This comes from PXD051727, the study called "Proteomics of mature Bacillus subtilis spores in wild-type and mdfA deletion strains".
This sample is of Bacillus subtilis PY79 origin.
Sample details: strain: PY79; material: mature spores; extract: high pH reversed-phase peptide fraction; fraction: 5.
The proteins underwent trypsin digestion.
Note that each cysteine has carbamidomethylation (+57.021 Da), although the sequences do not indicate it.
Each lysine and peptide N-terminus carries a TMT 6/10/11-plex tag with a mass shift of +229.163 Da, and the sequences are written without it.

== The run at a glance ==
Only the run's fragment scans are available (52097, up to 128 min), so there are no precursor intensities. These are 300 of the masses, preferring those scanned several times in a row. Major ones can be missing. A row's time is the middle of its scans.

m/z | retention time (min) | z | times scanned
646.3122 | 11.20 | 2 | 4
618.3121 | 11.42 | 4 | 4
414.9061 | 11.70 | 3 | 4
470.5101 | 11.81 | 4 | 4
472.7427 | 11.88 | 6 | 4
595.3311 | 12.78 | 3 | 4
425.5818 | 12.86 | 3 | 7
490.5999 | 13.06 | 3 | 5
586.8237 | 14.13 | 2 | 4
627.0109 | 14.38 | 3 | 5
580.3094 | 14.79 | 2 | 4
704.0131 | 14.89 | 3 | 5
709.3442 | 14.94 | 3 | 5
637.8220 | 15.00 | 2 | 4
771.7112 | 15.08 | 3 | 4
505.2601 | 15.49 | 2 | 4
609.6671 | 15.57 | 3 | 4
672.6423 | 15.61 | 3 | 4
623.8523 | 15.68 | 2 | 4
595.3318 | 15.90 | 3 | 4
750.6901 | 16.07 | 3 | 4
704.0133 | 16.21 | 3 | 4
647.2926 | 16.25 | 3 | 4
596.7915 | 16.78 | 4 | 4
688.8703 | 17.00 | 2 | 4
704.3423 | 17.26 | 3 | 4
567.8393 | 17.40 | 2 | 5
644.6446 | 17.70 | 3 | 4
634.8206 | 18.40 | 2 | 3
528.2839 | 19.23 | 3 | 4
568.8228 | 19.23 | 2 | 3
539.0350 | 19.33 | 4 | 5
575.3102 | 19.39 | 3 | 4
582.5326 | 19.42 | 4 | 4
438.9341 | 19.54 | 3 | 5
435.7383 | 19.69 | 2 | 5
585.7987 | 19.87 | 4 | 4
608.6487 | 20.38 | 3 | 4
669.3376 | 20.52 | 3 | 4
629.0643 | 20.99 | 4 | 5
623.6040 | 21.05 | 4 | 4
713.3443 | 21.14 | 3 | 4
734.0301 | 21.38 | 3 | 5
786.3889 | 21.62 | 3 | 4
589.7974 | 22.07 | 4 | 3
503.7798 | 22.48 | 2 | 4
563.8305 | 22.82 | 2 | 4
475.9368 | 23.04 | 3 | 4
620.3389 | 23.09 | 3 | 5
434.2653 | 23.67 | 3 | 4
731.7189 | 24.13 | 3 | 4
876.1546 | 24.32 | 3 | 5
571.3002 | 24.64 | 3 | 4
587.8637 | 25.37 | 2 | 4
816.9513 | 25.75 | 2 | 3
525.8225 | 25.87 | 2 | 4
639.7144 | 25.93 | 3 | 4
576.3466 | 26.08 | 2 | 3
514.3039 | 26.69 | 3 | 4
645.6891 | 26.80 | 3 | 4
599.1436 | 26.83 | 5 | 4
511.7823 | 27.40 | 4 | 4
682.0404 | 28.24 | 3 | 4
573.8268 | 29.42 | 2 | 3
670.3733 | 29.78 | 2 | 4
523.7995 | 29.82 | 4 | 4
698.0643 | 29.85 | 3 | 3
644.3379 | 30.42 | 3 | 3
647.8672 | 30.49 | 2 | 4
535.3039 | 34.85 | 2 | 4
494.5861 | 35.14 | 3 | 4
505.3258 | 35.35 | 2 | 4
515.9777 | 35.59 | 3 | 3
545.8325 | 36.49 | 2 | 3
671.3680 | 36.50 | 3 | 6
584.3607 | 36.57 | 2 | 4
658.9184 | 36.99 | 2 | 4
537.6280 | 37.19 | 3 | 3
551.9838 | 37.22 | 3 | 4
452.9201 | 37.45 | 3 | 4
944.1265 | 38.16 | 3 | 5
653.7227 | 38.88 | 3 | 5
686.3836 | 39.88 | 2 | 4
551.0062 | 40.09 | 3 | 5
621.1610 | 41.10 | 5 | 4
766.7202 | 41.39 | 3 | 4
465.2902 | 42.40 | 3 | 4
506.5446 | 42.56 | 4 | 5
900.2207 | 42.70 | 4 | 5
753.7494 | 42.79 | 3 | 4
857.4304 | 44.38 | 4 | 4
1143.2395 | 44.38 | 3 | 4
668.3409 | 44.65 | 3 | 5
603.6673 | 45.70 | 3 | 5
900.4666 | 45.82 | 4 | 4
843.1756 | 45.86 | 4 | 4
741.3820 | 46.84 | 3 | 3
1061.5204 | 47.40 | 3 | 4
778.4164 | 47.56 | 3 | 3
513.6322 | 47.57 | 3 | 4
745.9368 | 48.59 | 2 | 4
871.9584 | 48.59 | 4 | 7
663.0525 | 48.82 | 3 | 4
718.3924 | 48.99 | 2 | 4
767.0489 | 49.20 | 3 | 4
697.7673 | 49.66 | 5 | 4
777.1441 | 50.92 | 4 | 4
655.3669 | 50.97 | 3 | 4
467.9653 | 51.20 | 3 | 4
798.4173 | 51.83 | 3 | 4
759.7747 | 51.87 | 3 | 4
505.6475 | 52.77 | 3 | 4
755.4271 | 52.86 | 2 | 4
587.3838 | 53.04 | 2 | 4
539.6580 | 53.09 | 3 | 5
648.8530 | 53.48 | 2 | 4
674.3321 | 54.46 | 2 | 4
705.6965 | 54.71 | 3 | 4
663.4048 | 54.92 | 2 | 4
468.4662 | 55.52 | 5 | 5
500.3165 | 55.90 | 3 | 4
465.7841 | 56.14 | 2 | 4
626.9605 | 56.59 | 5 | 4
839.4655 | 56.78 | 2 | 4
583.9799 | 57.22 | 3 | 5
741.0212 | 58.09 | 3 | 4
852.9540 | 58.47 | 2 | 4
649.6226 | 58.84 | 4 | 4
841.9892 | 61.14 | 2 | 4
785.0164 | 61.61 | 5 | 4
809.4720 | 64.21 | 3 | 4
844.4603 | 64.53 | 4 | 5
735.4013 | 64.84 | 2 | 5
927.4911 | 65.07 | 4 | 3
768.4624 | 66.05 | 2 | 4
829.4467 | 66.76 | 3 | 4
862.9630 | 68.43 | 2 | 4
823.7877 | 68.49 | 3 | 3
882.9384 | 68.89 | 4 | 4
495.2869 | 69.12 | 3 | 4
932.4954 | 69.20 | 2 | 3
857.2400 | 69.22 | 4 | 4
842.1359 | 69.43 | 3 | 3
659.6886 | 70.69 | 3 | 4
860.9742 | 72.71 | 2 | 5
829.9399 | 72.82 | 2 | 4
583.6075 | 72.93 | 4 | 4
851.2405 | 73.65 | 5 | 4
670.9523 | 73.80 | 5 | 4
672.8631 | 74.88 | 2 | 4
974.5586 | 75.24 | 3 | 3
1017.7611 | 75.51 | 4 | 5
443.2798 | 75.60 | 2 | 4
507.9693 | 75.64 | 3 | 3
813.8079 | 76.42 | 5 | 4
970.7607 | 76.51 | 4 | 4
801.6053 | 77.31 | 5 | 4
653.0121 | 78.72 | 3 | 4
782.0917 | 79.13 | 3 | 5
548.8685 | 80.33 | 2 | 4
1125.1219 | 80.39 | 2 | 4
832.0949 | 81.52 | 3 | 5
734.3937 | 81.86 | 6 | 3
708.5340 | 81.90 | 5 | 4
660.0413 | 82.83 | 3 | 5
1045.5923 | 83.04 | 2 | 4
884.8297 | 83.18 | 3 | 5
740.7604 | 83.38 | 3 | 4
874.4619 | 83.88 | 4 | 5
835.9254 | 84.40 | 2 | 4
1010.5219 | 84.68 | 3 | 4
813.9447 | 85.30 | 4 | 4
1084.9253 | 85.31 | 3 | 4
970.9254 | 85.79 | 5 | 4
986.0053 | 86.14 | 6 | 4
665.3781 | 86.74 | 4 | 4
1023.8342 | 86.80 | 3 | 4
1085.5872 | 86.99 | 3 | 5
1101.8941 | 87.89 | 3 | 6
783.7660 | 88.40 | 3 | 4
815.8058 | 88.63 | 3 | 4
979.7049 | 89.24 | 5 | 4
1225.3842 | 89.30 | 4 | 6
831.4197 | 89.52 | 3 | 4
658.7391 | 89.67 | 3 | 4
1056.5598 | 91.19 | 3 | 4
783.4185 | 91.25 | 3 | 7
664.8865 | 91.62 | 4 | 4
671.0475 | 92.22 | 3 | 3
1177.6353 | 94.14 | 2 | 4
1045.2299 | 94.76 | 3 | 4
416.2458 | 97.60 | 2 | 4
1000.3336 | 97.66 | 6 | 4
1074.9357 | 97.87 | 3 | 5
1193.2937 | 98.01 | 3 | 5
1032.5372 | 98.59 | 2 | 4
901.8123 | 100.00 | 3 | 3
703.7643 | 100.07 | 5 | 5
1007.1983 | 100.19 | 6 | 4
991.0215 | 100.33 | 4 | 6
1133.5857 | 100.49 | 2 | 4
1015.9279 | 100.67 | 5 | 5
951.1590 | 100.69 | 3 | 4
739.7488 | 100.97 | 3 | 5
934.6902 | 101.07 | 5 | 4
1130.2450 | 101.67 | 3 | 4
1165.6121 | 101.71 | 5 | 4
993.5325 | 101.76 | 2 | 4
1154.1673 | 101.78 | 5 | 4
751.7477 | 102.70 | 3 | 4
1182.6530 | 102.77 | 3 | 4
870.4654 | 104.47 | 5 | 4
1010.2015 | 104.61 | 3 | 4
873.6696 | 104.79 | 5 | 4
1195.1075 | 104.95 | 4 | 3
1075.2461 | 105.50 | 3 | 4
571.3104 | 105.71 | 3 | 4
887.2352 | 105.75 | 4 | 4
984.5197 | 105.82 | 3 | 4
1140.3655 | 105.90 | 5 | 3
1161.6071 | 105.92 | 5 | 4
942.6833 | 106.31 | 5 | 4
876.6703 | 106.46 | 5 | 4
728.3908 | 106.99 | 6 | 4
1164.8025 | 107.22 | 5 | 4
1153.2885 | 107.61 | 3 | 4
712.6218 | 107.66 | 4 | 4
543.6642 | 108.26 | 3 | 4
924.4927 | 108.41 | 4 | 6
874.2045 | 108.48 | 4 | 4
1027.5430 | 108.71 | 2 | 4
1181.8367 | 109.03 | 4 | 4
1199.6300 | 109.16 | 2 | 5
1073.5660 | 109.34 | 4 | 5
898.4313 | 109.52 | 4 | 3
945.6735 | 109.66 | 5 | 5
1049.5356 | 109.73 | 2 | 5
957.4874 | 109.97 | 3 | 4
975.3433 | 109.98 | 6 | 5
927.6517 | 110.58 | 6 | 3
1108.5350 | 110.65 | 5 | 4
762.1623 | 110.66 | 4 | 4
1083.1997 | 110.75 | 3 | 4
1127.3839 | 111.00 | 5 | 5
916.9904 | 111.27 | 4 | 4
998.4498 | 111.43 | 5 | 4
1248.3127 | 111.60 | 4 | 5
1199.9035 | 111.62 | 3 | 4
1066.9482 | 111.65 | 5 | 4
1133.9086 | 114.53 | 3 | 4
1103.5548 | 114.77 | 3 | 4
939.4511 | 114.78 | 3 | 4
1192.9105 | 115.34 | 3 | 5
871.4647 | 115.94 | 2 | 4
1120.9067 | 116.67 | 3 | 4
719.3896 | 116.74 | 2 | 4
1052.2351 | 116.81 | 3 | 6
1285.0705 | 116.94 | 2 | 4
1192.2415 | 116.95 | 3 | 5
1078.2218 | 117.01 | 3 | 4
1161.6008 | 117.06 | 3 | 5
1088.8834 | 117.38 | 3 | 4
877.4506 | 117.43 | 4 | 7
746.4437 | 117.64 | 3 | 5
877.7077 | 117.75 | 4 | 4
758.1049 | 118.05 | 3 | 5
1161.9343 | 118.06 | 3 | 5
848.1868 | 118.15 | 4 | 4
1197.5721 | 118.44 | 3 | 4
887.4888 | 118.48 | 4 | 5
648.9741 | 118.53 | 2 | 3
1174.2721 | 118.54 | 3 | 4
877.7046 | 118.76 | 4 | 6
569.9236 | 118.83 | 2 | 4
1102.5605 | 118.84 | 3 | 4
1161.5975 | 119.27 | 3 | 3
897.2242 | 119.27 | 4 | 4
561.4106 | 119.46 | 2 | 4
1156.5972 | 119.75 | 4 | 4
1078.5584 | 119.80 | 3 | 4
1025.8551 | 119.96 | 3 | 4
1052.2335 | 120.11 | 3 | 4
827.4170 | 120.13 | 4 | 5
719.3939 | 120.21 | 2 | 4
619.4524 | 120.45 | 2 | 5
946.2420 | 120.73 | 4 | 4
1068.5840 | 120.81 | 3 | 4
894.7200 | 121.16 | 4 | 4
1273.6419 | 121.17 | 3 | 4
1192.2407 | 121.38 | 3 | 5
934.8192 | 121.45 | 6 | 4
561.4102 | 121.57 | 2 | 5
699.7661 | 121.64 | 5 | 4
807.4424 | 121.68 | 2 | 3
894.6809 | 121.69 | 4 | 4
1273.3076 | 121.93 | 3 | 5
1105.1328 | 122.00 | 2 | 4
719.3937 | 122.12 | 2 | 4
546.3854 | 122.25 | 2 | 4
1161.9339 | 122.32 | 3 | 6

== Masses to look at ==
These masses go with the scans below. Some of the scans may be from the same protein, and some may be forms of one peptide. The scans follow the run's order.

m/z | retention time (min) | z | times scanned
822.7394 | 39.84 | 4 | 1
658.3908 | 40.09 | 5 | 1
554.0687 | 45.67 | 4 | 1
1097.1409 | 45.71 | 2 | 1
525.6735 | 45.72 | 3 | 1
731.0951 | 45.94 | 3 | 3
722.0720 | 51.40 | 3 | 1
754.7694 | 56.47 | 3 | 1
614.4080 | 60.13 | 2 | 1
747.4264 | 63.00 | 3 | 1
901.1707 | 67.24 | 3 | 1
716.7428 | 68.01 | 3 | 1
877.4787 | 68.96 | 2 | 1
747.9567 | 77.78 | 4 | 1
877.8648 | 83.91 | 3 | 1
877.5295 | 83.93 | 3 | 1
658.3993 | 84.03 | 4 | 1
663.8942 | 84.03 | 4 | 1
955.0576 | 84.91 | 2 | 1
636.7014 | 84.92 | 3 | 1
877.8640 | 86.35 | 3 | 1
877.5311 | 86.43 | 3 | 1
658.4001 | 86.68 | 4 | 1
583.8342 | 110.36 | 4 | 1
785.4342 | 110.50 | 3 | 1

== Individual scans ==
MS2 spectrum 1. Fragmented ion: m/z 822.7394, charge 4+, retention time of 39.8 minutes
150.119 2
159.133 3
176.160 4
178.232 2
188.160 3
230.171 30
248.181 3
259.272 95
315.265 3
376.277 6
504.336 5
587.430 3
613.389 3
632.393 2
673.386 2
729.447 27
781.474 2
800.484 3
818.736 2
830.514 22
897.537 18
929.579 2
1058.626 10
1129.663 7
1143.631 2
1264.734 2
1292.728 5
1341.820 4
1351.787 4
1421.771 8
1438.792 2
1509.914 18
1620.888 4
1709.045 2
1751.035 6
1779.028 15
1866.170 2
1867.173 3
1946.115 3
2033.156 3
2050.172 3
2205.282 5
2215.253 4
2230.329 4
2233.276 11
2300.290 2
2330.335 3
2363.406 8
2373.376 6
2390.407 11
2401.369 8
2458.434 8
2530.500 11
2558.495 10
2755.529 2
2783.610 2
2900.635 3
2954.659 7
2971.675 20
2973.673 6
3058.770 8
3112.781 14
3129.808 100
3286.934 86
Putative peptide: KQDVEAYEKPASKPAPQQK
Confidence: near certain
Competing matches: none close
Protein: Dihydrolipoyllysine-residue succinyltransferase component of 2-oxoglutarate dehydrogenase complex (odhB, P16263)
Identified fragments: 230.171 [tag ion], 376.277 [y1], 504.336 [y2], 587.430 [b1], 613.389 [internal-KPAS], 632.393 [y3], 729.447 [y4], 781.474 [internal-PASKPA], 800.484 [y5], 830.514 [b3], 897.537 [y6], 929.579 [b4], 1058.626 [b5], 1129.663 [b6], 1264.734 [a7], 1292.728 [b7], 1341.820 [y8], 1421.771 [b8], 1509.914 [y10], 1751.035 [a9], 1779.028 [b9], 1867.173 [y11], 2230.329 [y14], 2458.434 [y16]

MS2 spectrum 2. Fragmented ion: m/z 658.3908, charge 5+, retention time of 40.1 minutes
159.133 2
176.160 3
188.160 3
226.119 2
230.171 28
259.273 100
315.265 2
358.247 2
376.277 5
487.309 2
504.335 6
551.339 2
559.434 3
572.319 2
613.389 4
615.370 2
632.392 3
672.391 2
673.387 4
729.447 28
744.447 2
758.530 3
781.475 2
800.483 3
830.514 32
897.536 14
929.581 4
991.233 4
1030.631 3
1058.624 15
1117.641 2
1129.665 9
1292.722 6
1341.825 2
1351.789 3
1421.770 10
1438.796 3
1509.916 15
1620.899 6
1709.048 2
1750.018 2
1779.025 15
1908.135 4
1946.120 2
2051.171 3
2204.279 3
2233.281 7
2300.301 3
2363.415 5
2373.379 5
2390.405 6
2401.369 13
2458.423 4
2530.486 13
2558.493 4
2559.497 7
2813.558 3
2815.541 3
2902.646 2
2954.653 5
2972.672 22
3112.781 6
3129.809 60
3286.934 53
The same neutral mass as scan 1, in a different charge state and at about the same time. Recurring here: that scan's y2, y3, y4, y5, y6, y8, y10 and y16.
Putative peptide: KQDVEAYEKPASKPAPQQK
Confidence: near certain
Competing matches: none close
Protein: Dihydrolipoyllysine-residue succinyltransferase component of 2-oxoglutarate dehydrogenase complex (odhB, P16263)
Identified fragments: 230.171 [tag ion], 358.247 [b2^2], 376.277 [y1], 487.309 [y2-NH3], 504.335 [y2], 559.434 [a1], 613.389 [internal-KPAS], 615.370 [y3-NH3], 632.392 [y3], 729.447 [y4], 781.475 [internal-PASKPA], 800.483 [y5], 830.514 [b3], 897.536 [y6], 929.581 [b4], 1030.631 [a5], 1058.624 [b5], 1129.665 [b6], 1292.722 [b7], 1341.825 [y8], 1421.770 [b8], 1509.916 [y10], 1779.025 [b9], 2373.379 [b13-H2O], 2458.423 [y16], 2559.497 [b15]

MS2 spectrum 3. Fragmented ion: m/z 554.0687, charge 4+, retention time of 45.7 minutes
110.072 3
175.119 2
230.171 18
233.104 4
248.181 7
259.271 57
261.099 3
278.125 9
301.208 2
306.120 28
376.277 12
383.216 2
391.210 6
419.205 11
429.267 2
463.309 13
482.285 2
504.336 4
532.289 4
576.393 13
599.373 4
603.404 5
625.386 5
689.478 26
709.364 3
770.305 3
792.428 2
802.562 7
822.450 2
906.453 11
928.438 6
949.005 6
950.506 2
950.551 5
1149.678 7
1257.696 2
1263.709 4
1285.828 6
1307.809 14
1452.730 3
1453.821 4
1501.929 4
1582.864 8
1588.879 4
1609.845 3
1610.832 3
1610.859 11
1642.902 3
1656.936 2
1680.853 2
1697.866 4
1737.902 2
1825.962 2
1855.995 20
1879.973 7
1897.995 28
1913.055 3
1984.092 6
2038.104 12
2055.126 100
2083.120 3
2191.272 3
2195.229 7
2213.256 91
Putative peptide: AQQSFDKPVEVQK with a sodium ion in place of a proton (+21.982 Da) (unlocalised)
Confidence: toss-up
Competing matches: none close
Protein: Dihydrolipoyllysine-residue succinyltransferase component of 2-oxoglutarate dehydrogenase complex (odhB, P16263), if the peptide is right
Identified fragments: 230.171 [tag ion], 301.208 [b1], 376.277 [y1], 429.267 [b2], 504.336 [y2], 603.404 [y3], 906.453 [b6], 950.551 [y6], 1263.709 [b7], 1307.809 [y7], 1582.864 [a10], 1610.859 [b10], 1656.936 [y10], 1913.055 [y12], 2213.256 [precursor]

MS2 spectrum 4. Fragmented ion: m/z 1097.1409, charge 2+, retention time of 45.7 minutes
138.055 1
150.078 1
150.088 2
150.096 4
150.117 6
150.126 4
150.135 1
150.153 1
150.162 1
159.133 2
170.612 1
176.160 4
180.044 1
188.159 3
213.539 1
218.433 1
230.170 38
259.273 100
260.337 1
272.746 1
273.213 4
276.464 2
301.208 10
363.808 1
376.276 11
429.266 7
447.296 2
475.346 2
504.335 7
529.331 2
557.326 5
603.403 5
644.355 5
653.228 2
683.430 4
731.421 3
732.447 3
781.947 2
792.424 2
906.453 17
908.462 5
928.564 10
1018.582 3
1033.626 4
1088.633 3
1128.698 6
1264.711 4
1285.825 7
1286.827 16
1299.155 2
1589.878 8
Putative peptide: AQQSFDKPVEVQK with an M+2 precursor
Confidence: near certain
Competing matches: none close
Protein: Dihydrolipoyllysine-residue succinyltransferase component of 2-oxoglutarate dehydrogenase complex (odhB, P16263)
Identified fragments: 230.170 [tag ion], 273.213 [a1], 301.208 [b1], 376.276 [y1], 429.266 [b2], 504.335 [y2], 529.331 [a3], 557.326 [b3], 603.403 [y3], 644.355 [b4], 683.430 [internal-KPVE], 732.447 [y4], 906.453 [b6], 928.564 [y6], 1285.825 [y7], 1286.827 [y7+i]

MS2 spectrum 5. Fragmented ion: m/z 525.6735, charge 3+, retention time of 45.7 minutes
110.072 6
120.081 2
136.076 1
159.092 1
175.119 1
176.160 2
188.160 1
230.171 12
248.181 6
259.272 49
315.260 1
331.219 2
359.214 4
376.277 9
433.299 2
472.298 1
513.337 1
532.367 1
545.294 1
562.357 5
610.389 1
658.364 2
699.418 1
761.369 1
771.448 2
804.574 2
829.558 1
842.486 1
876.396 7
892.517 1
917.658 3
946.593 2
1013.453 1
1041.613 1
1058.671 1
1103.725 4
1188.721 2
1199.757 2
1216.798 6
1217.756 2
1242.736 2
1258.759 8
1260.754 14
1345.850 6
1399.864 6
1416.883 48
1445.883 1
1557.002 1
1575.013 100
Putative peptide: EIGELAKK
Confidence: very likely
Competing matches: none close
Protein: Dihydrolipoyllysine-residue succinyltransferase component of 2-oxoglutarate dehydrogenase complex (odhB, P16263)
Identified fragments: 230.171 [tag ion], 331.219 [a1], 359.214 [b1], 376.277 [y1], 472.298 [b2], 658.364 [b4], 771.448 [b5], 804.574 [y3], 842.486 [b6], 917.658 [y4], 1103.725 [y6], 1216.798 [y7], 1575.013 [precursor]

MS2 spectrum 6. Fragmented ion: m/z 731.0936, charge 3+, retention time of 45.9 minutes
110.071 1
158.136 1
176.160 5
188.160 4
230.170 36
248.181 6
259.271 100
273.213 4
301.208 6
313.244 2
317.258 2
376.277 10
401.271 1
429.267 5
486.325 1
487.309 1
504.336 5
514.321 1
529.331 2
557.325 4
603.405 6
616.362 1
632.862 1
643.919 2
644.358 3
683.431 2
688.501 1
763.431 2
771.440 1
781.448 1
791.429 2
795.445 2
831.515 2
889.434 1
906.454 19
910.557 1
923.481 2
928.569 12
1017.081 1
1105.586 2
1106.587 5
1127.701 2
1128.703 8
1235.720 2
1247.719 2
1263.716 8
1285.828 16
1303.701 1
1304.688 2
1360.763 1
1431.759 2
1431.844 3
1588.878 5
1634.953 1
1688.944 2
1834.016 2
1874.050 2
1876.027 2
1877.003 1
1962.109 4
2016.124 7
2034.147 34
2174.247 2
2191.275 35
Putative peptide: AQQSFDKPVEVQK
Confidence: near certain
Competing matches: none close
Protein: Dihydrolipoyllysine-residue succinyltransferase component of 2-oxoglutarate dehydrogenase complex (odhB, P16263)
Identified fragments: 230.170 [tag ion], 273.213 [a1], 301.208 [b1], 376.277 [y1], 401.271 [a2], 429.267 [b2], 486.325 [y2-H2O], 487.309 [y2-NH3], 504.336 [y2], 529.331 [a3], 557.325 [b3], 603.405 [y3], 616.362 [a4], 644.358 [b4], 683.431 [internal-KPVE], 763.431 [a5], 791.429 [b5], 831.515 [y5], 889.434 [b6-NH3], 906.454 [b6], 910.557 [y6-H2O], 928.569 [y6], 1235.720 [a7], 1263.716 [b7], 1285.828 [y7], 1360.763 [b8], 1588.878 [b10], 1634.953 [y10], 1874.050 [y12-NH3], 2191.275 [precursor]

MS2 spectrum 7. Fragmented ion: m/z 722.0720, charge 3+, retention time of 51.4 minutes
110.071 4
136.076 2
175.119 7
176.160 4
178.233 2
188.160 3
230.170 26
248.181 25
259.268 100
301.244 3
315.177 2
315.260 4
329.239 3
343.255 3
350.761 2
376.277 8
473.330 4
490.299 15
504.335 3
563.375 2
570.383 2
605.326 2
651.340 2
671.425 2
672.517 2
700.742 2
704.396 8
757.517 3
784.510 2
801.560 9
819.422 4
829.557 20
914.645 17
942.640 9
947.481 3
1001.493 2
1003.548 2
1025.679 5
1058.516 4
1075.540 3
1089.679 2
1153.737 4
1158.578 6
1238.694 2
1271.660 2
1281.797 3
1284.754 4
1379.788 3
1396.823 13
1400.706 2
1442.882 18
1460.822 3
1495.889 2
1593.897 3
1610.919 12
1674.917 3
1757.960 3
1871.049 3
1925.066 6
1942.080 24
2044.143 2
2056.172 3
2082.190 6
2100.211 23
Putative peptide: LKEIM(ox)QQDVDITTR
Confidence: near certain
Competing matches: none close
Protein: Uncharacterized protein YraE (yraE, O06011)
Identified fragments: 175.119 [y1], 230.170 [tag ion], 315.260 [a1], 343.255 [b1], 350.761 [b2^2], 490.299 [y4], 605.326 [y5], 672.517 [a2], 700.742 [precursor-CH4SO^3], 704.396 [y6], 801.560 [a3], 819.422 [y7], 829.557 [b3], 914.645 [a4], 942.640 [b4], 947.481 [y8], 1025.679 [b5-CH4SO], 1058.516 [y9-NH3], 1075.540 [y9], 1089.679 [b5], 1153.737 [b6-CH4SO], 1158.578 [y10-CH4SO], 1271.660 [y11-CH4SO], 1281.797 [b7-CH4SO], 1396.823 [b8-CH4SO], 1400.706 [y12-CH4SO], 1460.822 [b8], 1495.889 [b9-CH4SO], 1610.919 [b10-CH4SO], 1674.917 [b10], 1757.960 [y13-CH4SO], 1871.049 [b12-H2O]

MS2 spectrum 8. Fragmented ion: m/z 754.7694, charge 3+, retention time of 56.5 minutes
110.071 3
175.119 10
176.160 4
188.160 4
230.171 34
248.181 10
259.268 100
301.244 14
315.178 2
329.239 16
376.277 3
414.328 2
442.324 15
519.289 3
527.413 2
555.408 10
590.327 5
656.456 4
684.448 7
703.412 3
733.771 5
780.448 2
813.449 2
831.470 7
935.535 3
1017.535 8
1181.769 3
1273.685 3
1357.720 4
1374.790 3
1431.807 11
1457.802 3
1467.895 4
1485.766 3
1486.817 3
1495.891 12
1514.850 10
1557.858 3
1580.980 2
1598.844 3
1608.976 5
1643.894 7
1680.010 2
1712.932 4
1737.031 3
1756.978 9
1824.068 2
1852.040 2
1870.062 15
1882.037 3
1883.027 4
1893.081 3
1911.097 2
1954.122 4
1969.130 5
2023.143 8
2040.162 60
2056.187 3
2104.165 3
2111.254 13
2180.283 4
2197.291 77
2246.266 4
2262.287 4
Putative peptide: VLLEM(ox)GKGEQIAGSSIR
Confidence: near certain
Competing matches: none close
Protein: Putative cysteine desulfurase IscS 2 (iscS2, O34874)
Identified fragments: 175.119 [y1], 230.171 [tag ion], 301.244 [a1], 329.239 [b1], 414.328 [a2], 442.324 [b2], 519.289 [y5], 527.413 [a3], 555.408 [b3], 590.327 [y6], 656.456 [a4], 684.448 [b4], 703.412 [y7], 780.448 [b10^2], 935.535 [b14-H2O^2], 1017.535 [y10], 1181.769 [b7-CH4SO], 1374.790 [y11], 1495.891 [b10-CH4SO], 1514.850 [y13-CH4SO], 1608.976 [b11-CH4SO], 1643.894 [y14-CH4SO], 1680.010 [b12-CH4SO], 1737.031 [b13-CH4SO], 1756.978 [y15-CH4SO], 1824.068 [b14-CH4SO], 1870.062 [b14-H2O], 1911.097 [b15-CH4SO], 2262.287 [precursor]

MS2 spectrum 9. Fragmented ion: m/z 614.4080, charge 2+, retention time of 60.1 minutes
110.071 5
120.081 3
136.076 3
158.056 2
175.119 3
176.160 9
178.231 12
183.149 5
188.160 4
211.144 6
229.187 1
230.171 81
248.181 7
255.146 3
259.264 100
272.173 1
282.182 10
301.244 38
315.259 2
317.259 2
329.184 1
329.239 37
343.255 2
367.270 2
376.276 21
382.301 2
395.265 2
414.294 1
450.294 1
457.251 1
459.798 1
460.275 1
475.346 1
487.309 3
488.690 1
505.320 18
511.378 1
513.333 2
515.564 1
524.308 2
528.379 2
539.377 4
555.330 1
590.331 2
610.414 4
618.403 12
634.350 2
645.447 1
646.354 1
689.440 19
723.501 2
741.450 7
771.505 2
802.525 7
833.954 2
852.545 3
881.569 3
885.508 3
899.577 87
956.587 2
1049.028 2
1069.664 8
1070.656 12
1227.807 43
Putative peptide: VPLAIEK
Confidence: very likely
Competing matches: none close
Protein: Putative cysteine desulfurase IscS 2 (iscS2, O34874)
Identified fragments: 183.149 [internal-PL-CO], 211.144 [internal-PL], 230.171 [tag ion], 282.182 [internal-PLA], 301.244 [a1], 329.239 [b1], 376.276 [y1], 395.265 [internal-PLAI], 450.294 [y6^2], 487.309 [y2-H2O], 505.320 [y2], 511.378 [a3], 524.308 [internal-PLAIE], 539.377 [b3], 610.414 [b4], 618.403 [y3], 689.440 [y4], 723.501 [b5], 802.525 [y5], 852.545 [b6], 881.569 [y6-H2O], 899.577 [y6], 1227.807 [precursor]

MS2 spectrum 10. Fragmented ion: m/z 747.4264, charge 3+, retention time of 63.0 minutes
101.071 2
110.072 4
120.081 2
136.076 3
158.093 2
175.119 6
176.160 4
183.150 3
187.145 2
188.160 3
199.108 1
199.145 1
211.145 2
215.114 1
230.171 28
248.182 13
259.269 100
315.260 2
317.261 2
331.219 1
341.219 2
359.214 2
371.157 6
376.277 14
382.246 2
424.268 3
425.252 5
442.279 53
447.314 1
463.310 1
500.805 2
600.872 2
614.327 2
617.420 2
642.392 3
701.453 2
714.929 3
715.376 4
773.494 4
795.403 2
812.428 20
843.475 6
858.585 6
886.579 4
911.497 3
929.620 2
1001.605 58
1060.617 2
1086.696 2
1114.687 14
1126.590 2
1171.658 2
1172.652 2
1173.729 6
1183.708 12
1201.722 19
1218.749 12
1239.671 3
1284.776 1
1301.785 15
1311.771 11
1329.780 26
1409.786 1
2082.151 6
Putative peptide: EKGIDLSQVPTGDPLGR
Confidence: near certain
Competing matches: none close
Protein: Dihydrolipoyllysine-residue succinyltransferase component of 2-oxoglutarate dehydrogenase complex (odhB, P16263)
Identified fragments: 101.071 [imm. Q], 158.093 [y1-NH3], 175.119 [y1], 183.150 [internal-PL-CO], 199.108 [internal-PT], 211.145 [internal-PL], 215.114 [y2-NH3], 230.171 [tag ion], 331.219 [a1], 359.214 [b1], 371.157 [internal-PTGD], 424.268 [y4-H2O], 425.252 [y4-NH3], 442.279 [y4], 614.327 [y6], 714.929 [b9^2], 715.376 [y7], 773.494 [b3], 795.403 [y8-NH3], 812.428 [y8], 858.585 [a4], 886.579 [b4], 911.497 [y9], 1001.605 [b5], 1086.696 [a6], 1114.687 [b6], 1126.590 [y11], 1173.729 [a7], 1183.708 [b7-H2O], 1201.722 [b7], 1239.671 [y12], 1301.785 [a8], 1311.771 [b8-H2O], 1329.780 [b8]

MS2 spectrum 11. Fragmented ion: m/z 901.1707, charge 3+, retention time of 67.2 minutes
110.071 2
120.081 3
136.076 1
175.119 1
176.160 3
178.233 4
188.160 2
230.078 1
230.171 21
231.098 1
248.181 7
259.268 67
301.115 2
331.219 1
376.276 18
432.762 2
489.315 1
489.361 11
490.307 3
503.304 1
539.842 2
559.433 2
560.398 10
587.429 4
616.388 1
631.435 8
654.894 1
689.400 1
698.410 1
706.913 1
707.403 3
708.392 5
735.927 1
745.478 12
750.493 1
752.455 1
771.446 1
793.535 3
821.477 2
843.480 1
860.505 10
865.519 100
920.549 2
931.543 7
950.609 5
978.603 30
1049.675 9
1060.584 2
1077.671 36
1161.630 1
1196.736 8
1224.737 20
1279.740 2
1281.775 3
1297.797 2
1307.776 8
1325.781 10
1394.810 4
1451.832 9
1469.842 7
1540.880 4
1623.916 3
Putative peptide: KYDIVFTSGATEAN(deam)NAALK
Confidence: near certain
Competing matches: none close
Protein: Putative cysteine desulfurase IscS 2 (iscS2, O34874)
Identified fragments: 120.081 [imm. F], 136.076 [imm. Y], 230.078 [internal-N(deam)N], 230.171 [tag ion], 231.098 [internal-TE], 301.115 [internal-AN(deam)N], 376.276 [y1], 489.361 [y2], 559.433 [a1], 560.398 [y3], 587.429 [b1], 631.435 [y4], 706.913 [b8^2], 745.478 [y5], 750.493 [b2], 843.480 [y6-NH3], 860.505 [y6], 865.519 [b3], 931.543 [y7], 950.609 [a4], 978.603 [b4], 1049.675 [a5], 1060.584 [y8], 1077.671 [b5], 1161.630 [y9], 1224.737 [b6], 1297.797 [a7], 1307.776 [b7-H2O], 1325.781 [b7], 1394.810 [b8-H2O], 1451.832 [b9-H2O], 1469.842 [b9], 1540.880 [b10], 1623.916 [b11-H2O]

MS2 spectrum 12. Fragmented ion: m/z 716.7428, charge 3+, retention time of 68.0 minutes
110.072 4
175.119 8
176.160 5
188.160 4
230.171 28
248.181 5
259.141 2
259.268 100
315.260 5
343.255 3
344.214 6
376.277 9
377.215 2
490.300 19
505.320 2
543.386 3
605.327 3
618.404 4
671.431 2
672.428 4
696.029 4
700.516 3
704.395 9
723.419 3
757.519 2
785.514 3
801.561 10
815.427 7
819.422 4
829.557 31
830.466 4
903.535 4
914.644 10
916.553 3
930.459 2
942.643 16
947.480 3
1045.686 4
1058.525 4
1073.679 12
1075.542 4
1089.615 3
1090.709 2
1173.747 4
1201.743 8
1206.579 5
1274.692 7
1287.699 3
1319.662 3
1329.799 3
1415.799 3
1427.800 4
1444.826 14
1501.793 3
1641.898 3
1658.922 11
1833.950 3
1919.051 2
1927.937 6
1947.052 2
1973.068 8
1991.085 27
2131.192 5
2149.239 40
Against scan 7, the neutral mass is about 15.99 Da lighter. Shared peaks include scan 7's b4, y1, y4, y5, y6, y7, y8 and y9. Shifted by that mass: that scan's b5 to 1073.679, b8 to 1444.826, b10 to 1658.922.
Putative peptide: LKEIMQQDVDITTR
Confidence: near certain
Competing matches: none close
Protein: Uncharacterized protein YraE (yraE, O06011)
Identified fragments: 175.119 [y1], 230.171 [tag ion], 259.141 [y2-NH3], 315.260 [a1], 343.255 [b1], 377.215 [y3], 490.300 [y4], 605.327 [y5], 700.516 [b2], 704.395 [y6], 801.561 [a3], 819.422 [y7], 829.557 [b3], 914.644 [a4], 930.459 [y8-NH3], 942.643 [b4], 947.480 [y8], 1045.686 [a5], 1073.679 [b5], 1075.542 [y9], 1173.747 [a6], 1201.743 [b6], 1206.579 [y10], 1319.662 [y11], 1329.799 [b7], 1427.800 [b8-NH3], 1444.826 [b8], 1641.898 [b10-NH3], 1658.922 [b10]
Another precursor seems to contribute: NWGLDIEK [z=2] - 376.277 [y1], 505.320 [y2], 618.404 [y3], 815.427 [b5], 903.535 [y6], 1089.615 [y7]

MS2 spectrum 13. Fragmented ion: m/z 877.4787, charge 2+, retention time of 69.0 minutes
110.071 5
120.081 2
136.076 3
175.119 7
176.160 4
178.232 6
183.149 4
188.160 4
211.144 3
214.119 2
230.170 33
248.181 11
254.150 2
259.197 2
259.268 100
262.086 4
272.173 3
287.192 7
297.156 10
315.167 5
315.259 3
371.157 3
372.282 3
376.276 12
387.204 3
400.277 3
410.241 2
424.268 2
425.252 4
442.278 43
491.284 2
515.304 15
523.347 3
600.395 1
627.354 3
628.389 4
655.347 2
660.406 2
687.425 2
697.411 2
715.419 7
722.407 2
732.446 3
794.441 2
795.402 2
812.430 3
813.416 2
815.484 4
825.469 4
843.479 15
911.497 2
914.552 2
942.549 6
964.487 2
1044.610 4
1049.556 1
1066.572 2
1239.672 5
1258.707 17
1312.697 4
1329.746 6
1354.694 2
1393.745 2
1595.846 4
Relative to scan 10, this peptide measures about 486.31 Da lighter. The peaks in common include that scan's y1, y4, y8, y9 and y12. Shifted by that mass: scan 10's b5 to 515.304 (b3 here), b7 to 715.419 (b5 here), b8 to 843.479 (b6 here).
Putative peptide: GIDLSQVPTGDPLGR
Confidence: very likely
Competing matches: none close
Protein: Dihydrolipoyllysine-residue succinyltransferase component of 2-oxoglutarate dehydrogenase complex (odhB, P16263)
Identified fragments: 175.119 [y1], 230.170 [tag ion], 259.197 [a1], 287.192 [b1], 297.156 [internal-SQV-H2O], 315.167 [internal-SQV], 371.157 [internal-PTGD], 372.282 [a2], 400.277 [b2], 424.268 [y4-H2O], 425.252 [y4-NH3], 442.278 [y4], 515.304 [b3], 600.395 [a4], 628.389 [b4], 687.425 [a5], 697.411 [b5-H2O], 715.419 [b5], 795.402 [y8-NH3], 812.430 [y8], 815.484 [a6], 825.469 [b6-H2O], 843.479 [b6], 911.497 [y9], 914.552 [a7], 942.549 [b7], 1239.672 [y12], 1312.697 [b11], 1354.694 [y13]
Another precursor seems to contribute: KAEEAGVDAVM(ox)LVTPYYNKPSQEGM(ox)YQHFK [z=5] - 376.276 [y1], 523.347 [y2], 660.406 [y3], 1044.610 [b6], 1258.707 [b8], 1329.746 [b9]

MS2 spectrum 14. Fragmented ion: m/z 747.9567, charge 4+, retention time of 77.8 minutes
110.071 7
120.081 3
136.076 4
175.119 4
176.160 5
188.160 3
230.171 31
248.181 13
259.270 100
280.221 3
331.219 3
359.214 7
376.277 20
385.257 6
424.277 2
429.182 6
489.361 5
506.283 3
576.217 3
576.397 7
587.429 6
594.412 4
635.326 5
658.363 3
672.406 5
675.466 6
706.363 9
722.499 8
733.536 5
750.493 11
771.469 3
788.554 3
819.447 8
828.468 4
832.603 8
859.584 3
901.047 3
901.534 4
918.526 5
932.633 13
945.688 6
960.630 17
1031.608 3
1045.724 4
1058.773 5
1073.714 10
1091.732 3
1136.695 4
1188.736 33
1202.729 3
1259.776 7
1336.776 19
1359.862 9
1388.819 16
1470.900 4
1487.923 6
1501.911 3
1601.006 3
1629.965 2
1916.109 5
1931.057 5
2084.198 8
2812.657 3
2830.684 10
Putative peptide: KYPLLN(deam)AEIQGDELIVKK
Confidence: near certain
Competing matches: none close
Protein: Dihydrolipoyllysine-residue succinyltransferase component of 2-oxoglutarate dehydrogenase complex (odhB, P16263)
Identified fragments: 136.076 [imm. Y], 230.171 [tag ion], 376.277 [y1], 424.277 [b3^2], 587.429 [b1], 594.412 [y6^2], 722.499 [a2], 733.536 [y2], 750.493 [b2], 832.603 [y3], 901.047 [y12^2], 932.633 [a4], 945.688 [y4], 960.630 [b4], 1045.724 [a5], 1058.773 [y5], 1073.714 [b5], 1188.736 [b6], 1259.776 [b7], 1359.862 [y8], 1388.819 [b8], 1470.900 [y9-NH3], 1487.923 [y9], 1501.911 [b9], 1601.006 [y10], 1629.965 [b10], 1916.109 [y13], 1931.057 [b13]

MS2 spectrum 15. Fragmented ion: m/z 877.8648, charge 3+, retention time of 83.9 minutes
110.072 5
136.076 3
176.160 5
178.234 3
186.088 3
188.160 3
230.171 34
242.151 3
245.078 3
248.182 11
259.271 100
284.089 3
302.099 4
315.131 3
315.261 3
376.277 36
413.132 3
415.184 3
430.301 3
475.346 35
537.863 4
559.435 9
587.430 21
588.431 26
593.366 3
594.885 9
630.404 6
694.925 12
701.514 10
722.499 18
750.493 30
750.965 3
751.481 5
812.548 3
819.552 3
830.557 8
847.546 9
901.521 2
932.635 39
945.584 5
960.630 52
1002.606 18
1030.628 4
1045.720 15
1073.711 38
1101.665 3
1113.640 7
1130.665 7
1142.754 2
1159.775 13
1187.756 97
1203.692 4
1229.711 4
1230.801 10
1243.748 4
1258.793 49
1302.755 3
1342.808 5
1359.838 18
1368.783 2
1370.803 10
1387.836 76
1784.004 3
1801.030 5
Putative peptide: KYPLLNAEIQGDELIVK with an M+1 precursor
Confidence: near certain
Competing matches: none close
Protein: Dihydrolipoyllysine-residue succinyltransferase component of 2-oxoglutarate dehydrogenase complex (odhB, P16263)
Identified fragments: 136.076 [imm. Y], 186.088 [internal-NA], 230.171 [tag ion], 242.151 [internal-IQ], 245.078 [internal-DE], 284.089 [internal-GDE-H2O], 302.099 [internal-GDE], 315.131 [internal-NAE], 376.277 [y1], 415.184 [internal-GDEL], 475.346 [y2], 559.435 [a1], 587.430 [b1], 588.431 [y3], 701.514 [y4], 722.499 [a2], 750.493 [b2], 750.965 [b9^2], 812.548 [y5-H2O], 819.552 [a3], 830.557 [y5], 847.546 [b3], 932.635 [a4], 945.584 [y6], 960.630 [b4], 1002.606 [y7], 1045.720 [a5], 1073.711 [b5], 1113.640 [y8-NH3], 1130.665 [y8], 1187.756 [b6], 1230.801 [a7], 1243.748 [y9], 1258.793 [b7], 1359.838 [a8], 1370.803 [b8-NH3], 1387.836 [b8], 1801.030 [b12]

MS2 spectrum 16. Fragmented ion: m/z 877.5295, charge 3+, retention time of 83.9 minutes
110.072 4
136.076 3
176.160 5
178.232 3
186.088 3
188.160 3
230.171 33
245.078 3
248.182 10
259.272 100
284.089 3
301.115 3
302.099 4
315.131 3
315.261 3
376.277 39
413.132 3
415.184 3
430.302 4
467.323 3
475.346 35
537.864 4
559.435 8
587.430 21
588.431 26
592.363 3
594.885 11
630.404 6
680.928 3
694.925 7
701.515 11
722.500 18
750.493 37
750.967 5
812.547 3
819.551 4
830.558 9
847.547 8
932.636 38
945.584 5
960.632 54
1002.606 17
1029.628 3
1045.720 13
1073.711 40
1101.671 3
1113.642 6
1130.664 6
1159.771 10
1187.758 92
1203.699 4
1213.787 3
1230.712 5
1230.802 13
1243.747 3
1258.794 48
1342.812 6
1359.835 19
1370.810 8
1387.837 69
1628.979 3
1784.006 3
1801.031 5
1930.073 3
Against scan 14, the neutral mass is about 358.23 Da lighter. Recurring here: scan 14's b1, b2, b4, b5 and y1.
Putative peptide: KYPLLNAEIQGDELIVK
Confidence: near certain
Competing matches: none close
Protein: Dihydrolipoyllysine-residue succinyltransferase component of 2-oxoglutarate dehydrogenase complex (odhB, P16263)
Identified fragments: 136.076 [imm. Y], 186.088 [internal-NA], 230.171 [tag ion], 245.078 [internal-DE], 284.089 [internal-GDE-H2O], 301.115 [internal-QGD], 302.099 [internal-GDE], 315.131 [internal-NAE], 376.277 [y1], 415.184 [internal-GDEL], 475.346 [y2], 559.435 [a1], 587.430 [b1], 588.431 [y3], 701.515 [y4], 722.500 [a2], 750.493 [b2], 750.967 [b9^2], 812.547 [y5-H2O], 819.551 [a3], 830.558 [y5], 847.547 [b3], 932.636 [a4], 945.584 [y6], 960.632 [b4], 1002.606 [y7], 1045.720 [a5], 1073.711 [b5], 1113.642 [y8-NH3], 1130.664 [y8], 1159.771 [a6], 1187.758 [b6], 1230.802 [a7], 1243.747 [y9], 1258.794 [b7], 1359.835 [a8], 1370.810 [b8-NH3], 1387.837 [b8], 1628.979 [b10], 1801.031 [b12], 1930.073 [b13]

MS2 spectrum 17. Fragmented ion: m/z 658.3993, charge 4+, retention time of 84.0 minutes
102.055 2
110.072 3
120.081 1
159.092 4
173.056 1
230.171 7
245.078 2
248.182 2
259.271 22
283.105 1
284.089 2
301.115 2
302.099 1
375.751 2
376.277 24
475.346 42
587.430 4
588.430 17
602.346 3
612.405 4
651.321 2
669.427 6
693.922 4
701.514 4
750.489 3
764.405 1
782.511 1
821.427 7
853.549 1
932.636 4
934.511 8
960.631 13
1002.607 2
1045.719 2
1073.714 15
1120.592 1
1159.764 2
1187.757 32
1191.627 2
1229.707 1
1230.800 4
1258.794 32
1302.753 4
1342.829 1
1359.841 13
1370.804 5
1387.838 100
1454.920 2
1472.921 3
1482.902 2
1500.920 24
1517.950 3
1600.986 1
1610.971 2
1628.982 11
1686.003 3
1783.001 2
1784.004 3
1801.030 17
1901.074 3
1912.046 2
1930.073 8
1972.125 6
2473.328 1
Same neutral mass as scan 16, at another charge and at about the same time. Shared peaks include that scan's b10, b12, b13, y1, y2, y3, y4 and y7.
Putative peptide: KYPLLNAEIQGDELIVK
Confidence: near certain
Competing matches: none close
Protein: Dihydrolipoyllysine-residue succinyltransferase component of 2-oxoglutarate dehydrogenase complex (odhB, P16263)
Identified fragments: 102.055 [imm. E], 173.056 [internal-GD], 230.171 [tag ion], 245.078 [internal-DE], 284.089 [internal-GDE-H2O], 301.115 [internal-QGD], 302.099 [internal-GDE], 375.751 [b2^2], 376.277 [y1], 475.346 [y2], 587.430 [b1], 588.430 [y3], 701.514 [y4], 750.489 [b2], 932.636 [a4], 960.631 [b4], 1002.607 [y7], 1045.719 [a5], 1073.714 [b5], 1159.764 [a6], 1187.757 [b6], 1230.800 [a7], 1258.794 [b7], 1359.841 [a8], 1370.804 [b8-NH3], 1387.838 [b8], 1472.921 [a9], 1482.902 [b9-H2O], 1500.920 [b9], 1600.986 [a10], 1610.971 [b10-H2O], 1628.982 [b10], 1686.003 [b11], 1801.030 [b12], 1930.073 [b13]

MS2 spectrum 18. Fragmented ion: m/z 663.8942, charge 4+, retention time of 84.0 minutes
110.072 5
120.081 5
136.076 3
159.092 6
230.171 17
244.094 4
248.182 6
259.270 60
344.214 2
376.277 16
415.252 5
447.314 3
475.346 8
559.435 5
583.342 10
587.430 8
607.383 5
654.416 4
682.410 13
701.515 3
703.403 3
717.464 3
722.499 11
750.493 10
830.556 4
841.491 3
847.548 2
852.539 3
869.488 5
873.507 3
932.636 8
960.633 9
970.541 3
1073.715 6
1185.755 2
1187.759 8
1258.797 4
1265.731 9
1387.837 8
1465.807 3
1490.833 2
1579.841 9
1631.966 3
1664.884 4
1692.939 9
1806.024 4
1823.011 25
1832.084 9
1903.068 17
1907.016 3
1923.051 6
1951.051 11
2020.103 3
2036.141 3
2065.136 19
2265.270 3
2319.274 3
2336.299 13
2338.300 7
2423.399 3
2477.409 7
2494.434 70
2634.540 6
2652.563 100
Against scan 17, this peptide measures about 21.98 Da heavier. Shared peaks include scan 17's b4, b5, b6, b7, b8, y1, y2 and y4. Shifted by that mass: that scan's b12 to 1823.011.
Putative peptide: KYPLLNAEIQGDELIVK plus a sodium ion in place of a proton (+21.982 Da), site not determined
Confidence: very likely
Competing matches: none close
Protein: Dihydrolipoyllysine-residue succinyltransferase component of 2-oxoglutarate dehydrogenase complex (odhB, P16263)
Identified fragments: 136.076 [imm. Y], 230.171 [tag ion], 376.277 [y1], 475.346 [y2], 559.435 [a1], 587.430 [b1], 701.515 [y4], 722.499 [a2], 750.493 [b2], 830.556 [y5], 847.548 [b3], 932.636 [a4], 960.633 [b4], 1073.715 [b5], 1187.759 [b6], 1258.797 [b7], 1265.731 [y9], 1387.837 [b8], 1465.807 [y11], 1579.841 [y12], 1692.939 [y13], 1806.024 [y14], 1823.011 [b12], 1903.068 [y15], 2065.136 [b14], 2652.563 [precursor]

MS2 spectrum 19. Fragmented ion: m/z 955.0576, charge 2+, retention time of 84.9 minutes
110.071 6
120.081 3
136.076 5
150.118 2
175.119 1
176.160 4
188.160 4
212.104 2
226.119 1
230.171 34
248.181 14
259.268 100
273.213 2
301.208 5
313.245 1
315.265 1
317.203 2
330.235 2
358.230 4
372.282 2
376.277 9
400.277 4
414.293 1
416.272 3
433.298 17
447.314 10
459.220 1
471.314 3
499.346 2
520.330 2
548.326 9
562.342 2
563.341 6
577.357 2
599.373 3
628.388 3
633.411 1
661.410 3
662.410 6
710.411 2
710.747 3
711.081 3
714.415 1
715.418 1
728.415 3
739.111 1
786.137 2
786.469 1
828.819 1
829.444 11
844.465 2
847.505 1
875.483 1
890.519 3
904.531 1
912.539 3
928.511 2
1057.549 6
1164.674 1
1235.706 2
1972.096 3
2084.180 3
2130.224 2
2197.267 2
Putative peptide: QLQEFASILSNAK with an M+2 precursor
Confidence: likely
Competing matches: QLQEFASILSN(deam)AK with an M+1 precursor [long shot]
A deamidated peptide is hard to tell from a heavier isotope of the unmodified one.
Protein: Uncharacterized protein YraE (yraE, O06011)
Identified fragments (first sequence): 120.081 [imm. F], 230.171 [tag ion], 330.235 [a1], 358.230 [b1], 376.277 [y1], 447.314 [y2], 471.314 [b2], 599.373 [b3], 710.411 [b4-H2O], 728.415 [b4], 875.483 [b5], 928.511 [b6-H2O]

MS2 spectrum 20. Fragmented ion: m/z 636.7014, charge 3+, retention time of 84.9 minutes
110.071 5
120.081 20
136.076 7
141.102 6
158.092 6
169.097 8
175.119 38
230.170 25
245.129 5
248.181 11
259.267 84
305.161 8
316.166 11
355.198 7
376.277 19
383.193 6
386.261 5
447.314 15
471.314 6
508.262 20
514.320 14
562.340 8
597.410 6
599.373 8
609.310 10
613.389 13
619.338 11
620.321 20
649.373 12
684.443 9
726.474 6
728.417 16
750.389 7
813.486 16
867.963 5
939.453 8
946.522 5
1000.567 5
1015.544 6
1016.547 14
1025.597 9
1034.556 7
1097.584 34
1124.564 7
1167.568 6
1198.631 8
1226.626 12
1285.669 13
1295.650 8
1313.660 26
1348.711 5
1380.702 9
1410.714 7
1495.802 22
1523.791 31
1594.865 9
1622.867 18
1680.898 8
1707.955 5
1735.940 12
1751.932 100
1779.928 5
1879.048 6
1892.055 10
Putative peptide: QLQEFASILSN(deam)AK
Confidence: likely
Competing matches: none close
Protein: Uncharacterized protein YraE (yraE, O06011), if the peptide is right
Identified fragments: 120.081 [imm. F], 230.170 [tag ion], 376.277 [y1], 447.314 [y2], 471.314 [b2], 562.340 [y3], 599.373 [b3], 649.373 [y4], 728.417 [b4], 946.522 [b6], 1015.544 [b7-H2O]

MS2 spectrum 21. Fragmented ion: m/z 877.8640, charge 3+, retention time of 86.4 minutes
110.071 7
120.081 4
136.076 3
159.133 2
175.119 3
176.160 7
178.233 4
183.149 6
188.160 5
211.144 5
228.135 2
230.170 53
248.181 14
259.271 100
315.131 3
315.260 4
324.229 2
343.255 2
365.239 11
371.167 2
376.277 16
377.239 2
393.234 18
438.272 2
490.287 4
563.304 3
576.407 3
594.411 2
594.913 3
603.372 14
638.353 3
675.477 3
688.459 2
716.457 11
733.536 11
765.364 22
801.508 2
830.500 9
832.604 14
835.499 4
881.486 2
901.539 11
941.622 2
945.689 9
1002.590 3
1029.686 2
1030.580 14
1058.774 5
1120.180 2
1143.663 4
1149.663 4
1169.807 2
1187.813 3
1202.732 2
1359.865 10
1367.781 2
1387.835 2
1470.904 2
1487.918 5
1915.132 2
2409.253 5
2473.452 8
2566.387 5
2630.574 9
Putative peptide: YPLLNAEIQGDELIVKK with an M+1 precursor
Confidence: near certain
Competing matches: none close
Protein: Dihydrolipoyllysine-residue succinyltransferase component of 2-oxoglutarate dehydrogenase complex (odhB, P16263)
Identified fragments: 136.076 [imm. Y], 230.170 [tag ion], 315.131 [internal-NAE], 324.229 [internal-PLL], 365.239 [a1], 376.277 [y1], 393.234 [b1], 438.272 [internal-PLLN], 490.287 [b2], 594.411 [y6^2], 594.913 [y6^2+i], 603.372 [b3], 638.353 [internal-PLLNAE], 688.459 [a4], 716.457 [b4], 733.536 [y2], 830.500 [b5], 832.604 [y3], 901.539 [b6], 945.689 [y4], 1002.590 [a7], 1030.580 [b7], 1058.774 [y5], 1143.663 [b8], 1169.807 [y6-H2O], 1187.813 [y6], 1359.865 [y8], 1470.904 [y9-NH3], 1487.918 [y9], 1915.132 [y13], 2630.574 [precursor]

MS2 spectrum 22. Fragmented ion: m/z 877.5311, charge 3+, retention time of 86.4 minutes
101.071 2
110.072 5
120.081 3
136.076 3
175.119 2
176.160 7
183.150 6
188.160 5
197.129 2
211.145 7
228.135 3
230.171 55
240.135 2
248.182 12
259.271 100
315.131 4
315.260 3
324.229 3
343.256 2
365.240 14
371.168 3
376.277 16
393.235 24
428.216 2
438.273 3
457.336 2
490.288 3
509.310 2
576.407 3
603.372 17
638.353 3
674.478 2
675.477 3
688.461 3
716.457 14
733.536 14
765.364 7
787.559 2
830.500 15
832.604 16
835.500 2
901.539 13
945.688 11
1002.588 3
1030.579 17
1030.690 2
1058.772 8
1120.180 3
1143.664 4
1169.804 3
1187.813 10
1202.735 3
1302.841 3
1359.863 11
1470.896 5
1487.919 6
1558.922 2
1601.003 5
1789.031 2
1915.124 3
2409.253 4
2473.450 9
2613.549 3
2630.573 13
Against scan 14, this peptide measures about 358.23 Da lighter. The peaks in common include that scan's y1, y2, y3, y4, y5, y8, y9 and y10. Shifted by that mass: that scan's b6 to 830.500 (b5 here), b7 to 901.539 (b6 here), b8 to 1030.579 (b7 here), b9 to 1143.664 (b8 here).
Putative peptide: YPLLNAEIQGDELIVKK
Confidence: near certain
Competing matches: none close
Protein: Dihydrolipoyllysine-residue succinyltransferase component of 2-oxoglutarate dehydrogenase complex (odhB, P16263)
Identified fragments: 101.071 [imm. Q], 136.076 [imm. Y], 183.150 [internal-PL-CO], 211.145 [internal-PL], 228.135 [internal-LN], 230.171 [tag ion], 315.131 [internal-NAE], 324.229 [internal-PLL], 365.240 [a1], 376.277 [y1], 393.235 [b1], 428.216 [internal-LNAE], 438.273 [internal-PLLN], 457.336 [internal-VK], 490.288 [b2], 509.310 [internal-PLLNA], 603.372 [b3], 638.353 [internal-PLLNAE], 688.461 [a4], 716.457 [b4], 733.536 [y2], 830.500 [b5], 832.604 [y3], 901.539 [b6], 945.688 [y4], 1002.588 [a7], 1030.579 [b7], 1058.772 [y5], 1143.664 [b8], 1169.804 [y6-H2O], 1187.813 [y6], 1302.841 [y7], 1359.863 [y8], 1470.896 [y9-NH3], 1487.919 [y9], 1601.003 [y10], 1915.124 [y13], 2630.573 [precursor]

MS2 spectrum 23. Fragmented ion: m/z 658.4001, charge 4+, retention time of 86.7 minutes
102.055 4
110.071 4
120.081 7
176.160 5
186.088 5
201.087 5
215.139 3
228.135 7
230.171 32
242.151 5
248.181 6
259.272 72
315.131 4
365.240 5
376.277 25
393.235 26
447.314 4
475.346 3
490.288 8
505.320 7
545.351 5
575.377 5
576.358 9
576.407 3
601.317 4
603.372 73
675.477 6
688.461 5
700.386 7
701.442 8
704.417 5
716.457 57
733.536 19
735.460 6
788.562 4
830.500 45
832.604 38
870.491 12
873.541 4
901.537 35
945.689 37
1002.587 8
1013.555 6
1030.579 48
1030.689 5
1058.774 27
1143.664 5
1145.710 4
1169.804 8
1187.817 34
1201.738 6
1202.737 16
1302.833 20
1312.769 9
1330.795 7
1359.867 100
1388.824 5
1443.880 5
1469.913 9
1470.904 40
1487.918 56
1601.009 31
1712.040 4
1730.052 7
The same neutral mass as scan 22, at another charge and at about the same time. The peaks in common include scan 22's y3, y4, y5, y6, y7, y8, y9 and y10.
Putative peptide: YPLLNAEIQGDELIVKK
Confidence: near certain
Competing matches: none close
Protein: Dihydrolipoyllysine-residue succinyltransferase component of 2-oxoglutarate dehydrogenase complex (odhB, P16263)
Identified fragments: 102.055 [imm. E], 186.088 [internal-NA], 201.087 [internal-AE], 228.135 [internal-LN], 230.171 [tag ion], 242.151 [internal-IQ], 315.131 [internal-NAE], 365.240 [a1], 376.277 [y1], 393.235 [b1], 490.288 [b2], 575.377 [a3], 603.372 [b3], 688.461 [a4], 716.457 [b4], 733.536 [y2], 735.460 [y9-H2O^2], 830.500 [b5], 832.604 [y3], 873.541 [a6], 901.537 [b6], 945.689 [y4], 1002.587 [a7], 1013.555 [b7-NH3], 1030.579 [b7], 1058.774 [y5], 1143.664 [b8], 1169.804 [y6-H2O], 1187.817 [y6], 1302.833 [y7], 1359.867 [y8], 1469.913 [y9-H2O], 1470.904 [y9-NH3], 1487.918 [y9], 1601.009 [y10], 1712.040 [y11-H2O], 1730.052 [y11]

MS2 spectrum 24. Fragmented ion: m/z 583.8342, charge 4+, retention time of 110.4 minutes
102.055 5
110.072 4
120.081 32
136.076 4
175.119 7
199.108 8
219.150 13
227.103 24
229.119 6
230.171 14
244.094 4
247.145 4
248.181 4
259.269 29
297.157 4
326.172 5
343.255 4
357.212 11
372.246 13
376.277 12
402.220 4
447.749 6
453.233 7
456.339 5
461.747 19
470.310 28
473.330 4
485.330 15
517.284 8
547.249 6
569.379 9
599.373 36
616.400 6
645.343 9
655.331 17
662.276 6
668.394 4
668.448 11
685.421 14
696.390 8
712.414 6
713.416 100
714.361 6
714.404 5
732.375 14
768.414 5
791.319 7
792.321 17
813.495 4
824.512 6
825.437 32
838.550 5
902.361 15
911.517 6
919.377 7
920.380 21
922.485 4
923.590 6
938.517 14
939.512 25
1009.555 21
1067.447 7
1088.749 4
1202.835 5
Putative peptide: FYDIGIAVAADEGLVVPVVR
Confidence: near certain
Competing matches: none close
Protein: Dihydrolipoyllysine-residue succinyltransferase component of 2-oxoglutarate dehydrogenase complex (odhB, P16263)
Identified fragments: 102.055 [imm. E], 120.081 [imm. F], 136.076 [imm. Y], 175.119 [y1], 230.171 [tag ion], 470.310 [y4], 569.379 [y5], 655.331 [b3], 668.448 [y6], 768.414 [b4], 825.437 [b5], 838.550 [y8], 938.517 [b6], 1009.555 [b7]

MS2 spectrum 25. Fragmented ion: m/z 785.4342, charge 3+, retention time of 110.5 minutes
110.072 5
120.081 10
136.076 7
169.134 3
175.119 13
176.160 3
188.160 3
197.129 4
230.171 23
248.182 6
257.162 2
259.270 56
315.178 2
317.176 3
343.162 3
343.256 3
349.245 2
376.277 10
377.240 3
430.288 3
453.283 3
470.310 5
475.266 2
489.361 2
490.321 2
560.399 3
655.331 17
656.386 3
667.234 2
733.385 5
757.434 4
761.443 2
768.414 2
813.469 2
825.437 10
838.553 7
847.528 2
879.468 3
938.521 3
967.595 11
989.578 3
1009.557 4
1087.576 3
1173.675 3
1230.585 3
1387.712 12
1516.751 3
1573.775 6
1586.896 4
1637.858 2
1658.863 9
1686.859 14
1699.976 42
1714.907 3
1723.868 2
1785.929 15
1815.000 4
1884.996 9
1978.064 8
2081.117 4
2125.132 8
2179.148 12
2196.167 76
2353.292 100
Compared with scan 24, the neutral mass is about 21.97 Da heavier. Shared peaks include scan 24's b3, b4, b5, b6, b7, y1, y4 and y8.
Putative peptide: FYDIGIAVAADEGLVVPVVR with a sodium ion in place of a proton (+21.982 Da); the site is not settled
Confidence: very likely
Competing matches: none close
Protein: Dihydrolipoyllysine-residue succinyltransferase component of 2-oxoglutarate dehydrogenase complex (odhB, P16263)
Identified fragments: 120.081 [imm. F], 136.076 [imm. Y], 175.119 [y1], 230.171 [tag ion], 257.162 [y2-NH3], 349.245 [a1], 377.240 [b1], 453.283 [y4-NH3], 470.310 [y4], 655.331 [b3], 768.414 [b4], 825.437 [b5], 838.553 [y8], 938.521 [b6], 967.595 [y9], 1009.557 [b7], 1087.576 [y10-NH3], 1387.712 [b11], 1516.751 [b12], 1573.775 [b13], 1586.896 [y16], 1658.863 [a14], 1686.859 [b14], 1699.976 [y17], 1785.929 [b15], 1815.000 [y18], 1884.996 [b16], 1978.064 [y19], 2081.117 [b18]

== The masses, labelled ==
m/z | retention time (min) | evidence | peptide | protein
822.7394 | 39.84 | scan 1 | KQDVEAYEKPASKPAPQQK | odhB
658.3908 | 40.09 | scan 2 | KQDVEAYEKPASKPAPQQK | odhB
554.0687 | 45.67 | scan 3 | AQQSFDKPVEVQK with a sodium ion in place of a proton (+21.982 Da) (unlocalised) (only a guess) | odhB, if the peptide is right
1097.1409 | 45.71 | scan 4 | AQQSFDKPVEVQK with an M+2 precursor | odhB
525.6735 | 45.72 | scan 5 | EIGELAKK | odhB
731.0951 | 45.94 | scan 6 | AQQSFDKPVEVQK | odhB
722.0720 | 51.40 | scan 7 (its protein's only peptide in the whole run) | LKEIM(ox)QQDVDITTR | yraE (rests on one peptide)
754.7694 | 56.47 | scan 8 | VLLEM(ox)GKGEQIAGSSIR | iscS2
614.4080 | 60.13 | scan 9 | VPLAIEK | iscS2
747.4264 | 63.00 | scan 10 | EKGIDLSQVPTGDPLGR | odhB
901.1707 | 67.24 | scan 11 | KYDIVFTSGATEAN(deam)NAALK | iscS2
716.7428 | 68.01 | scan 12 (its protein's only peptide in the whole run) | LKEIMQQDVDITTR | yraE (rests on one peptide)
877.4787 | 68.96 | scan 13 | GIDLSQVPTGDPLGR | odhB
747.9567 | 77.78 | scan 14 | KYPLLN(deam)AEIQGDELIVKK | odhB
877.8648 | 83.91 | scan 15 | KYPLLNAEIQGDELIVK with an M+1 precursor | odhB
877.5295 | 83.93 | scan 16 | KYPLLNAEIQGDELIVK | odhB
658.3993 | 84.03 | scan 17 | KYPLLNAEIQGDELIVK | odhB
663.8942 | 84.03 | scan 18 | KYPLLNAEIQGDELIVK and a sodium ion in place of a proton (+21.982 Da), position not fixed by the fragments | odhB
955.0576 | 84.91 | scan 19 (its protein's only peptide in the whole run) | QLQEFASILSNAK with an M+2 precursor (uncertain) | yraE (rests on one peptide)
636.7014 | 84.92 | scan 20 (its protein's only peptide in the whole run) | QLQEFASILSN(deam)AK (uncertain) | yraE, if the peptide is right (rests on one peptide)
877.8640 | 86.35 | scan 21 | YPLLNAEIQGDELIVKK with an M+1 precursor | odhB
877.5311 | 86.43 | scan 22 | YPLLNAEIQGDELIVKK | odhB
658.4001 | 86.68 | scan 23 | YPLLNAEIQGDELIVKK | odhB
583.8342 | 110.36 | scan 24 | FYDIGIAVAADEGLVVPVVR | odhB
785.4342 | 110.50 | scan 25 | FYDIGIAVAADEGLVVPVVR plus a sodium ion in place of a proton (+21.982 Da), site not determined | odhB

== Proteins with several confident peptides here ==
- Scans 1, 2, 4, 5, 6, 10, 13, 14, 15, 16, 17, 18, 21, 22, 23, 24 and 25: 9 peptides of Dihydrolipoyllysine-residue succinyltransferase component of 2-oxoglutarate dehydrogenase complex (odhB, P16263). These scans cover residues 134-150, 153-171, 179-191, 259-296 and 309-316 of its 417 residues. Scan 3 may belong here too.
- Scans 7, 12 and 19: 2 peptides of Uncharacterized protein YraE (yraE, O06011). These scans cover residues 37-63 of its 65 residues. Scan 20 may belong here too.
- Scans 8, 9 and 11: 3 peptides of Putative cysteine desulfurase IscS 2 (iscS2, O34874). These scans cover residues 60-78, 184-190 and 334-350 of its 381 residues.